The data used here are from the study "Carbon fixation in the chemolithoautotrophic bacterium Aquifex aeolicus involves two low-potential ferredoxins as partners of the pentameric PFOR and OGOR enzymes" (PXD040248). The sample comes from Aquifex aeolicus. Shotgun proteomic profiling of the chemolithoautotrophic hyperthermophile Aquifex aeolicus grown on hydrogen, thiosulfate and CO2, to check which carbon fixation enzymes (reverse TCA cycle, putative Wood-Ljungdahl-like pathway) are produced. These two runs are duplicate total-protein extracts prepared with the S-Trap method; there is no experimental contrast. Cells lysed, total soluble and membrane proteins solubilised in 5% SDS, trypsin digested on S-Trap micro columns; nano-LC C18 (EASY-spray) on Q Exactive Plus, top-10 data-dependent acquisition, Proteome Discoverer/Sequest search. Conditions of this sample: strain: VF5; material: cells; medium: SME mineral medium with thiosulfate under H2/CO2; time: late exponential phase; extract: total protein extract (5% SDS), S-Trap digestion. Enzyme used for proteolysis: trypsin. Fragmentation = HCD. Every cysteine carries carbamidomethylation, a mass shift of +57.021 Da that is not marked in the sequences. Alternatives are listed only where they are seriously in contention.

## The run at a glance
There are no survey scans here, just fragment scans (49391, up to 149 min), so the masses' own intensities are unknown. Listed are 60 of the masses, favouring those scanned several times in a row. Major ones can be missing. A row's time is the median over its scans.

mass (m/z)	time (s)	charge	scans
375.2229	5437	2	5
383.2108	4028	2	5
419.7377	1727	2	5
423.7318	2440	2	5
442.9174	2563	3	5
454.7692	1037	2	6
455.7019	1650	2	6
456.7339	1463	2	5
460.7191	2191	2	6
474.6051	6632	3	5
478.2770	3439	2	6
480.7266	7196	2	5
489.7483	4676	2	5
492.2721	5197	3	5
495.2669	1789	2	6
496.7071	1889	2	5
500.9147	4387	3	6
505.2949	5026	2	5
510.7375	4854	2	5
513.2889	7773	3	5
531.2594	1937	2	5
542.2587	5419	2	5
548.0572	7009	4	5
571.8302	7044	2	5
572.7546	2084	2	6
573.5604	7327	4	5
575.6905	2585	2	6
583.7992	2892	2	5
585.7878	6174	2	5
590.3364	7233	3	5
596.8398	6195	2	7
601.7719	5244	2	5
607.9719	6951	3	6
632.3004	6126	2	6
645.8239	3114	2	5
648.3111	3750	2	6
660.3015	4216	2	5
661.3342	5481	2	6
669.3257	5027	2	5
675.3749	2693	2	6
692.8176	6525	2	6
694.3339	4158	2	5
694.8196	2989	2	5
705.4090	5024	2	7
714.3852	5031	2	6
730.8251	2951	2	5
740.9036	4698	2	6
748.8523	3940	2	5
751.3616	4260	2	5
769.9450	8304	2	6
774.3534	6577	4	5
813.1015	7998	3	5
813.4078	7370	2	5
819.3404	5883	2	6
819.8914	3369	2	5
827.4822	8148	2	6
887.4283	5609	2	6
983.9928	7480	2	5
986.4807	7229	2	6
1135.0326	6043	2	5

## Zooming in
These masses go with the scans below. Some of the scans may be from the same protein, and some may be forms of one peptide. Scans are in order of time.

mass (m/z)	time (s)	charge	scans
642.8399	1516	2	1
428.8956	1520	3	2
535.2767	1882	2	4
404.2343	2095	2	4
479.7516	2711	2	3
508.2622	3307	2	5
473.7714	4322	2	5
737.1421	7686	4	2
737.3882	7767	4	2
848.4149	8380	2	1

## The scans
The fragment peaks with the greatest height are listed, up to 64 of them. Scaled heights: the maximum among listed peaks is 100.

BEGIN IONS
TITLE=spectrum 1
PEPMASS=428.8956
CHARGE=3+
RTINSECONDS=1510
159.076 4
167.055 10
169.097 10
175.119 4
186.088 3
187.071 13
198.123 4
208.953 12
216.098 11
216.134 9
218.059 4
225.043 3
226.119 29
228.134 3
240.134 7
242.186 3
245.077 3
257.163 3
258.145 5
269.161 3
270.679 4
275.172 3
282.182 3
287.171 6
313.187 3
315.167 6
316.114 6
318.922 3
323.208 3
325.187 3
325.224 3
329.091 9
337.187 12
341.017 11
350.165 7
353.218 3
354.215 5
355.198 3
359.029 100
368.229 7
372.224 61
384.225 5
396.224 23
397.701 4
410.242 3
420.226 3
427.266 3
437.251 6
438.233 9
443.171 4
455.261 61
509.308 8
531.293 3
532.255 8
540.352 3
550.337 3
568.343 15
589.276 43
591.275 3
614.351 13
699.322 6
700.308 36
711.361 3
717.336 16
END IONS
Assignment: SKAPALQGCPQK 0.99
From: Small ribosomal subunit protein uS12 (rpsL1, O70089)
Assignments: 372.224 is y3 | 455.261 is b5 | 589.276 is y5 | 700.308 is y6-NH3 | 226.119 is int. PQ | 717.336 is y6 | 568.343 is b6 | 169.097 is int. AP | 216.134 is b2 | 438.233 is b5-NH3 | 532.255 is y4 | 368.229 is int. KAPA | 240.134 is int. APA | 287.171 is b3 | 437.251 is b5-H2O | 384.225 is b4 | 258.145 is y2-NH3 | 354.215 is y3-H2O | 198.123 is b2-H2O | 218.059 is int. GC | 443.171 is int. QGCP | 282.182 is int. PAL | 269.161 is b3-H2O | 353.218 is int. APAL | 275.172 is y2 | 540.352 is a6 | 427.266 is a5 | 313.187 is int. ALQ | 355.198 is y3-NH3 | 228.134 is b5^2 | 550.337 is b6-H2O | 410.242 is int. PALQ | 257.163 is y2-H2O | 186.088 is int. QG

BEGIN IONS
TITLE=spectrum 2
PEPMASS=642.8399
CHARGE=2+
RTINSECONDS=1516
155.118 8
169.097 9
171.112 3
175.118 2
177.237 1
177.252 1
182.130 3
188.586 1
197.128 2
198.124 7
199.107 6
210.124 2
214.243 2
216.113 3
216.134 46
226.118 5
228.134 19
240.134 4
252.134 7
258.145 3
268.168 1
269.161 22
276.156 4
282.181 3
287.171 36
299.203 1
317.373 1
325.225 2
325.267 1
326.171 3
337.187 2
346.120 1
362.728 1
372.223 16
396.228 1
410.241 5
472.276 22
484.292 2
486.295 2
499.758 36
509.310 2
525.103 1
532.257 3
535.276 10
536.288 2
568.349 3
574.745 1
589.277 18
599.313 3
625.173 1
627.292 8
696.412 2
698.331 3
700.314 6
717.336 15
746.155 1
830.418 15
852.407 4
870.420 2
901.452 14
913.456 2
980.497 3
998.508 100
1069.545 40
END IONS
Same neutral mass as scan 1, in a different charge state and at about the same time. Shared peaks include that scan's b2, b3, b6, y3, y4, y5 and y6.
Assignment: SKAPALQGCPQK 0.99
From: Small ribosomal subunit protein uS12 (rpsL1, O70089)
Assignments: 998.508 is y9 | 216.134 is b2 | 1069.545 is y10 | 499.758 is y9^2 | 287.171 is b3 | 269.161 is b3-H2O | 589.277 is y5 | 372.223 is y3 | 717.336 is y6 | 830.418 is y7 | 901.452 is y8 | 535.276 is y10^2 | 169.097 is int. AP | 627.292 is int. PALQGC | 198.124 is b2-H2O | 199.107 is b2-NH3 | 700.314 is y6-NH3 | 226.118 is int. PQ | 410.241 is int. PALQ | 240.134 is int. APA | 282.181 is int. PAL | 568.349 is b6 | 532.257 is y4 | 258.145 is y2-NH3 | 913.456 is b9 | 346.120 is int. QGC

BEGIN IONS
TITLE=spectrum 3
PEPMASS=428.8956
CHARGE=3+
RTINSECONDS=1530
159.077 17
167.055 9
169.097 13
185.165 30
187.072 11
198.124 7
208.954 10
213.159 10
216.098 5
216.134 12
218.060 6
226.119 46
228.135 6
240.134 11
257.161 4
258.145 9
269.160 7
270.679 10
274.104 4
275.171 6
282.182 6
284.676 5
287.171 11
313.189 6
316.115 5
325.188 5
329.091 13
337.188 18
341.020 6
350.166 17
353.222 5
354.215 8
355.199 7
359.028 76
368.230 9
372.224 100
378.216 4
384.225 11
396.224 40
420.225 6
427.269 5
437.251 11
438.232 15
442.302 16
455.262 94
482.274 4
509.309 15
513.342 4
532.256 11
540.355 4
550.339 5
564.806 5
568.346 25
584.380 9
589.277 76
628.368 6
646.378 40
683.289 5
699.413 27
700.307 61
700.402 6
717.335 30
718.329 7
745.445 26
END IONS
The same precursor as scan 1 and at about the same time. Shared peaks include that scan's b5, b5^2, b6, y2, y3, y4, y5 and y6.
Assignment: SKAPALQGCPQK 0.99
From: Small ribosomal subunit protein uS12 (rpsL1, O70089)
Assignments: 372.224 is y3 | 455.262 is b5 | 589.277 is y5 | 700.307 is y6-NH3 | 226.119 is int. PQ | 717.335 is y6 | 568.346 is b6 | 438.232 is b5-NH3 | 169.097 is int. AP | 216.134 is b2 | 287.171 is b3 | 437.251 is b5-H2O | 384.225 is b4 | 532.256 is y4 | 240.134 is int. APA | 368.230 is int. KAPA | 258.145 is y2-NH3 | 354.215 is y3-H2O | 269.160 is b3-H2O | 198.124 is b2-H2O | 355.199 is y3-NH3 | 275.171 is y2 | 218.060 is int. GC | 228.135 is b5^2 | 282.182 is int. PAL | 313.189 is int. ALQ | 427.269 is a5 | 550.339 is b6-H2O | 284.676 is b6^2 | 257.161 is y2-H2O

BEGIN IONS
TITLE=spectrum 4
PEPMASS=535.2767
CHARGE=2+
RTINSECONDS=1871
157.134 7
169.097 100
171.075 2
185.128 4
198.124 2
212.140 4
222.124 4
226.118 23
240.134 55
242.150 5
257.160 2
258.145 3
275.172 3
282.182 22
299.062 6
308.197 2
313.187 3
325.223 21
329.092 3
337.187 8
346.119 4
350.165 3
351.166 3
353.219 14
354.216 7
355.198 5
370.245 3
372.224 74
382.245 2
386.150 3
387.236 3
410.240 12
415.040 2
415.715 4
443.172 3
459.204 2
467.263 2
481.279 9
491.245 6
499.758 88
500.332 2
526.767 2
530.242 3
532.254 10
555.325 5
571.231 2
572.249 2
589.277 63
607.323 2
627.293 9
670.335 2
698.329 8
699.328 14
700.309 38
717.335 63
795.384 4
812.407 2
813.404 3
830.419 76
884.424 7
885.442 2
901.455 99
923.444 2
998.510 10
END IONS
Compared with scan 1, the neutral mass is about 215.13 Da lighter. Shared peaks include scan 1's y2, y3, y4, y5 and y6. Moved by the same mass: scan 1's b4 to 169.097 (b2 here), b5 to 240.134 (b3 here), b6 to 353.219 (b4 here).
Assignment: APALQGCPQK 0.99
From: Small ribosomal subunit protein uS12 (rpsL1, O70089)
Assignments: 169.097 is b2 | 901.455 is y8 | 499.758 is y9^2 | 830.419 is y7 | 372.224 is y3 | 717.335 is y6 | 589.277 is y5 | 240.134 is b3 | 700.309 is y6-NH3 | 226.118 is int. PQ | 282.182 is int. PAL | 325.223 is a4 | 353.219 is b4 | 410.240 is int. PALQ | 532.254 is y4 | 998.510 is y9 | 481.279 is b5 | 627.293 is int. PALQGC | 698.329 is b7 | 354.216 is y3-H2O | 157.134 is int. AL-CO | 884.424 is y8-NH3 | 491.245 is y9-NH3^2 | 355.198 is y3-NH3 | 242.150 is int. LQ | 222.124 is b3-H2O | 795.384 is b8 | 185.128 is int. AL | 346.119 is int. QGC | 212.140 is a3 | 415.715 is y7^2 | 258.145 is y2-NH3 | 313.187 is int. ALQ | 275.172 is y2 | 443.172 is int. QGCP | 386.150 is int. CPQ | 257.160 is y2-H2O | 923.444 is b9 | 670.335 is a7 | 467.263 is int. PALQG | 572.249 is y5-NH3 | 526.767 is precursor-NH3^2 | 198.124 is int. PQ-CO | 459.204 is int. LQGC

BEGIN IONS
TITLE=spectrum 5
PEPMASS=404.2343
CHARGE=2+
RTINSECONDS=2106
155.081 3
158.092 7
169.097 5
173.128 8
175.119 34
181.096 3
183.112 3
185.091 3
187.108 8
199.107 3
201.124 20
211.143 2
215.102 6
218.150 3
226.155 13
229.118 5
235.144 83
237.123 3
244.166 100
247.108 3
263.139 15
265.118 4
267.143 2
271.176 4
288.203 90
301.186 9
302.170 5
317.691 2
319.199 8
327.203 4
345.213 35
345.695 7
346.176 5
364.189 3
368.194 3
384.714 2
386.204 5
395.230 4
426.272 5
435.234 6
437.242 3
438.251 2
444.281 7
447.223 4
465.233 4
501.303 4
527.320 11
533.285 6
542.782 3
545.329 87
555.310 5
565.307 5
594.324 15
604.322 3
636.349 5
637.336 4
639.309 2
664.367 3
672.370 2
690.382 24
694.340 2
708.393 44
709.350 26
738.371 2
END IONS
Assignment: VYTVTPK 0.99
From: Small ribosomal subunit protein uS12 (rpsL1, O70089)
Assignments: 244.166 is y2 | 545.329 is y5 | 235.144 is a2 | 708.393 is y6 | 345.213 is y3 | 690.382 is y6-H2O | 201.124 is int. TV | 263.139 is b2 | 226.155 is y2-H2O | 527.320 is y5-H2O | 173.128 is int. TV-CO | 444.281 is y4 | 345.695 is y6-H2O^2 | 346.176 is b3-H2O | 302.170 is int. TVT | 426.272 is y4-H2O | 327.203 is y3-H2O | 265.118 is int. YT | 395.230 is precursor-H2O^2 | 465.233 is int. YTVT | 237.123 is int. YT-CO | 364.189 is b3 | 247.108 is int. YT-H2O | 199.107 is int. TP | 183.112 is int. TV-H2O | 181.096 is int. TP-H2O

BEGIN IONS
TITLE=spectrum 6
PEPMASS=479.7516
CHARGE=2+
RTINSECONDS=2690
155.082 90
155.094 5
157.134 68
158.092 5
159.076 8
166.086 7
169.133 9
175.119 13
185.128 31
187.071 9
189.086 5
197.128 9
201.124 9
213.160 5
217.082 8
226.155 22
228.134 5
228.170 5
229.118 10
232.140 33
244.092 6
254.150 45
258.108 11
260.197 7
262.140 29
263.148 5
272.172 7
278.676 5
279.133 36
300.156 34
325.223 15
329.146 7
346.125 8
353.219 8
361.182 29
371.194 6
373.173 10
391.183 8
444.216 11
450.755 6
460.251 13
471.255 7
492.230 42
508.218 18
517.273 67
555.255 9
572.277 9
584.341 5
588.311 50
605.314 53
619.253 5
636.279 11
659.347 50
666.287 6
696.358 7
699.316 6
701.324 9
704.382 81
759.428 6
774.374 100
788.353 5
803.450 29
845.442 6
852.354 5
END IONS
Assignment: ALDAAGVEGR 0.99
From: Small ribosomal subunit protein uS12 (rpsL1, O70089)
Assignments: 774.374 is y8 | 157.134 is a2 | 517.273 is y5 | 659.347 is y7 | 588.311 is y6 | 300.156 is b3 | 232.140 is y2 | 185.128 is b2 | 361.182 is y3 | 460.251 is y4 | 175.119 is y1 | 258.108 is int. DAA | 371.194 is b4 | 158.092 is y1-NH3 | 228.134 is int. AGV

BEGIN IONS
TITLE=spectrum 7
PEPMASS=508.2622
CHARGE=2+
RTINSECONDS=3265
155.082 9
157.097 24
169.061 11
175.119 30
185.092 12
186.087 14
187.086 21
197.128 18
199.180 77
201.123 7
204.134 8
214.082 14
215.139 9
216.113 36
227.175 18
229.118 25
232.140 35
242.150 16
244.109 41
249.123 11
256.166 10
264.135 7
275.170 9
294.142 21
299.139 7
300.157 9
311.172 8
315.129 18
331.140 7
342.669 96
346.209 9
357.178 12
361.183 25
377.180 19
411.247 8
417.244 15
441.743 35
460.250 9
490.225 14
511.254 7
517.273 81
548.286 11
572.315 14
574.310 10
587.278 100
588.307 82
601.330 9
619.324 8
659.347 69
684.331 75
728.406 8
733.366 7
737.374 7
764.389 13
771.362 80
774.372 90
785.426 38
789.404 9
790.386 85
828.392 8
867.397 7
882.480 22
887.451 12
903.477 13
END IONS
Against scan 6, the neutral mass is about 57.02 Da heavier. The peaks in common include scan 6's y1, y2, y3, y4, y5, y6, y7 and y8. Moved by the same mass: scan 6's b2 to 242.150 (b3 here), b3 to 357.178 (b4 here).
Assignment: GALDAAGVEGR 0.99
From: Small ribosomal subunit protein uS12 (rpsL1, O70089)
Assignments: 774.372 is y8 | 588.307 is y6 | 517.273 is y5 | 659.347 is y7 | 232.140 is y2 | 175.119 is y1 | 361.183 is y3 | 315.129 is int. DAAG | 242.150 is b3 | 357.178 is b4 | 887.451 is y9 | 300.157 is int. ALD | 460.250 is y4

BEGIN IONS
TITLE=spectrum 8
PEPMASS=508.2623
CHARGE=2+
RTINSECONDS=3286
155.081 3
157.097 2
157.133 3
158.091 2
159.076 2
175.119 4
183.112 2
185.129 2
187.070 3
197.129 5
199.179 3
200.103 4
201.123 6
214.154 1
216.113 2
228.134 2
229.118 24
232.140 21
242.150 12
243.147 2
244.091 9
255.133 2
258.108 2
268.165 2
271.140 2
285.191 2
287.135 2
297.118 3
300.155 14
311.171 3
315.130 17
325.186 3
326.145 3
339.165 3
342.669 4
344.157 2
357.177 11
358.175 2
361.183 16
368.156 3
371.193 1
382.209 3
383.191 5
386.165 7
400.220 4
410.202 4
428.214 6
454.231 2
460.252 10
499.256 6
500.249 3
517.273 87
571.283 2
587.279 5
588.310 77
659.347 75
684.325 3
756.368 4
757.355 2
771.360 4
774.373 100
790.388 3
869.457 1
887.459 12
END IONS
Same precursor as scan 7 and at about the same time. Recurring here: that scan's y2, y3, y4, y5, y6, y7, y8 and y9.
Assignment: GALDAAGVEGR 0.99
From: Small ribosomal subunit protein uS12 (rpsL1, O70089)
Assignments: 774.373 is y8 | 517.273 is y5 | 588.310 is y6 | 659.347 is y7 | 229.118 is int. LD | 232.140 is y2 | 315.130 is int. DAAG | 361.183 is y3 | 300.155 is int. ALD | 242.150 is b3 | 887.459 is y9 | 357.177 is b4 | 460.252 is y4 | 201.123 is int. LD-CO | 499.256 is b6 | 428.214 is b5 | 756.368 is y8-H2O | 175.119 is y1 | 200.103 is int. AAG | 410.202 is b5-H2O | 400.220 is a5 | 157.133 is int. AL-CO | 339.165 is b4-H2O | 187.070 is int. DA | 500.249 is y5-NH3 | 157.097 is int. GV | 757.355 is y8-NH3 | 258.108 is int. DAA | 158.091 is y1-NH3 | 344.157 is y3-NH3 | 159.076 is int. DA-CO | 228.134 is int. AGV | 185.129 is int. AL | 571.283 is y6-NH3 | 214.154 is a3 | 371.193 is int. ALDA

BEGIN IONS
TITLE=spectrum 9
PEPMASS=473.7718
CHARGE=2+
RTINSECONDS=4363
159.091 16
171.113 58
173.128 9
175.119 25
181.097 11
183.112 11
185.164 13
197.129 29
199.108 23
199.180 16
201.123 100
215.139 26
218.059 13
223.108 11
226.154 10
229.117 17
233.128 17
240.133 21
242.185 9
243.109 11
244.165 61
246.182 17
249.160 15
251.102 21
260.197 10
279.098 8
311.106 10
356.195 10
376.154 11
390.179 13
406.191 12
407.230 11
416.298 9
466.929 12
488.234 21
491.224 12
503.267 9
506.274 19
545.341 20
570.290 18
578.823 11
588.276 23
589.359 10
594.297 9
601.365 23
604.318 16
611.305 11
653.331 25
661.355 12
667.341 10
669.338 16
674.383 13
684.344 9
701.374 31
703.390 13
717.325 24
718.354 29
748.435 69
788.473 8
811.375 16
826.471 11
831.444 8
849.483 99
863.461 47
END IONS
Assignment: PTFNQLVK 0.99
From: Small ribosomal subunit protein uS12 (rpsL1, O70089)
Assignments: 849.483 is y7 | 748.435 is y6 | 244.165 is y4^2 | 171.113 is a2 | 199.108 is b2 | 601.365 is y5 | 588.276 is b5 | 246.182 is y2 | 390.179 is int. FNQ | 491.224 is int. TFNQ | 181.097 is b2-H2O | 356.195 is int. NQL | 684.344 is b6-NH3

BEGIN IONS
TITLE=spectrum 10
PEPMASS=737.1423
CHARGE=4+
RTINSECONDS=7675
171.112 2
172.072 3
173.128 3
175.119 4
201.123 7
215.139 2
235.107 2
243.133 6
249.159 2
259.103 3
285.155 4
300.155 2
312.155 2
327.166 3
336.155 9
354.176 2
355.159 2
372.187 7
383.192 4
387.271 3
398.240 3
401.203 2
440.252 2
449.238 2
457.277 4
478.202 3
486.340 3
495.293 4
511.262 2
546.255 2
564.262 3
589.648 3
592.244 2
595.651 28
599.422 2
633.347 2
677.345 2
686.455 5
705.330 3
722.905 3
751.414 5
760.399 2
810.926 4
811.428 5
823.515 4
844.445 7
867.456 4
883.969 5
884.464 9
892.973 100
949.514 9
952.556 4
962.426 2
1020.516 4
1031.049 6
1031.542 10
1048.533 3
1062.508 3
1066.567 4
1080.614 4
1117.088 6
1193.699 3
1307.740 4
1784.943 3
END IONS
Assignment: LSNGIEVTAYIPGEGHNLQEHSIVLVR 0.99
From: Small ribosomal subunit protein uS12 (rpsL1, O70089)
Assignments: 892.973 is y16^2 | 595.651 is y16^3 | 1031.542 is y18^2 13C | 884.464 is y16-NH3^2 | 949.514 is y17^2 | 336.155 is int. TAY | 844.445 is y15^2 | 201.123 is b2 | 372.187 is b4 | 1031.049 is y18^2 | 243.133 is int. IE | 1117.088 is y20^2 | 686.455 is y6 | 751.414 is y13^2 | 883.969 is y16-H2O^2 | 175.119 is y1 | 1066.567 is y19^2 | 285.155 is int. NGI | 1080.614 is y9 | 823.515 is y7 | 1307.740 is y11 | 867.456 is b9-H2O | 952.556 is y8 | 259.103 is int. SNG | 173.128 is a2 | 172.072 is int. NG | 1784.943 is y16 | 486.340 is y4 | 1193.699 is y10 | 387.271 is y3 | 478.202 is int. PGEGH | 722.905 is y12^2 | 1048.533 is b10 | 300.155 is int. GIE | 235.107 is int. AY | 354.176 is b4-H2O | 401.203 is int. EVTA | 215.139 is int. IE-CO | 633.347 is y17^3 | 355.159 is b4-NH3 | 599.422 is y5 | 592.244 is int. PGEGHN | 449.238 is int. TAYI | 171.112 is int. GI

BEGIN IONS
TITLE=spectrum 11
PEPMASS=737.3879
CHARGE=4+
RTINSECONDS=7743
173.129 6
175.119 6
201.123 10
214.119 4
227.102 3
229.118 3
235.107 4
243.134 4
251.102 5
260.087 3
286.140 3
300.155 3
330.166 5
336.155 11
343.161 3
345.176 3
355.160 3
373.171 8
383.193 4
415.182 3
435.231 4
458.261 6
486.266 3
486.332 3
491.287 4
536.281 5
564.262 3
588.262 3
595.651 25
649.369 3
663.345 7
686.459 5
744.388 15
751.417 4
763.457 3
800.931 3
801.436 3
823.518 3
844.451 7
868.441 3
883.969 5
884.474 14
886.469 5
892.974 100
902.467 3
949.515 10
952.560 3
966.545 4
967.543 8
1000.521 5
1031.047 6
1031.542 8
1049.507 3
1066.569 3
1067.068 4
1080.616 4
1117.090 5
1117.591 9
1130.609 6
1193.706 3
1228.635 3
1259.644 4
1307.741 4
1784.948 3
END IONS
Compared with scan 10, the neutral mass is about 0.98 Da heavier. The peaks in common include that scan's y15^2, y16, y16^2, y16^3, y17^2, y18^2, y19^2 and y20^2. Shifted by that mass: that scan's b4 to 373.171, b10 to 1049.507.
Assignment: LSN[Deamidated]GIEVTAYIPGEGHNLQEHSIVLVR 0.95
From: Small ribosomal subunit protein uS12 (rpsL1, O70089)
Assignments: 892.974 is y16^2 | 595.651 is y16^3 | 884.474 is y16-NH3^2 | 336.155 is int. TAY | 949.515 is y17^2 | 201.123 is b2 | 1117.591 is y20^2 13C | 1031.542 is y18^2 13C | 373.171 is b4 | 844.451 is y15^2 | 173.129 is a2 | 175.119 is y1 | 1031.047 is y18^2 | 1117.090 is y20^2 | 686.459 is y6 | 883.969 is y16-H2O^2 | 330.166 is int. EVT | 1067.068 is y19^2 13C | 751.417 is y13^2 | 1307.741 is y11 | 1080.616 is y9 | 235.107 is int. AY | 1259.644 is b12 | 243.134 is int. IE | 415.182 is int. N[Deamidated]GIE | 260.087 is int. SN[Deamidated]G | 345.176 is a4 | 229.118 is int. EV | 868.441 is b9-H2O | 952.560 is y8 | 1049.507 is b10 | 823.518 is y7 | 1193.706 is y10 | 486.332 is y4 | 286.140 is int. N[Deamidated]GI | 300.155 is int. GIE | 355.160 is b4-H2O | 1066.569 is y19^2 | 1784.948 is y16

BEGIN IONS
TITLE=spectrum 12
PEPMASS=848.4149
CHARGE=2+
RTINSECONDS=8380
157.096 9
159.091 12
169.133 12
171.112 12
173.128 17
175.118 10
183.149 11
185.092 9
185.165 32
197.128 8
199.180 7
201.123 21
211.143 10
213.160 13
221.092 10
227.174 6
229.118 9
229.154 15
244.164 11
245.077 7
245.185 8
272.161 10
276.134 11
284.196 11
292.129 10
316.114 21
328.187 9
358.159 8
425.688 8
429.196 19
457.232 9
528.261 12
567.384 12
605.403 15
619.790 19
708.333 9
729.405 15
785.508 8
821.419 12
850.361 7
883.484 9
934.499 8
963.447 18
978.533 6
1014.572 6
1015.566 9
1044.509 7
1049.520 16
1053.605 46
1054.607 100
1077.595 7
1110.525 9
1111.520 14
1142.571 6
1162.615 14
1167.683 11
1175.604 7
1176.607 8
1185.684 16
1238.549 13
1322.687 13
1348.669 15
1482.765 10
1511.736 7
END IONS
Assignment: SPYGEIDILAEFEGR 0.90
From: UPF0102 protein aq_041 (aq_041, O66457)
Assignments: 1049.520 is y9 | 1348.669 is y12 | 1162.615 is y10 | 821.419 is y7 | 175.118 is y1 | 708.333 is y6 | 157.096 is a2 | 185.092 is b2 | 934.499 is y8 | 1511.736 is y13

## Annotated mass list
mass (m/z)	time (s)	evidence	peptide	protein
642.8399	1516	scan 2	SKAPALQGCPQK	rpsL1
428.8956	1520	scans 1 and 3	SKAPALQGCPQK	rpsL1
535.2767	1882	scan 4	APALQGCPQK	rpsL1
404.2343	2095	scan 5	VYTVTPK	rpsL1
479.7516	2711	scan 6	ALDAAGVEGR	rpsL1
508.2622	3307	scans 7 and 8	GALDAAGVEGR	rpsL1
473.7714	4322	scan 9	PTFNQLVK	rpsL1
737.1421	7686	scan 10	LSNGIEVTAYIPGEGHNLQEHSIVLVR	rpsL1
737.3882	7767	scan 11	LSN[Deamidated]GIEVTAYIPGEGHNLQEHSIVLVR	rpsL1
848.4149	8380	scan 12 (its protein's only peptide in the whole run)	SPYGEIDILAEFEGR	aq_041 (rests on one peptide)

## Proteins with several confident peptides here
- Scans 1, 2, 3, 4, 5, 6, 7, 8, 9, 10 and 11: 7 peptides of Small ribosomal subunit protein uS12 (rpsL1, O70089). These scans cover residues 2-9, 19-30, 37-43, 57-83 and 100-110 of its 128 residues.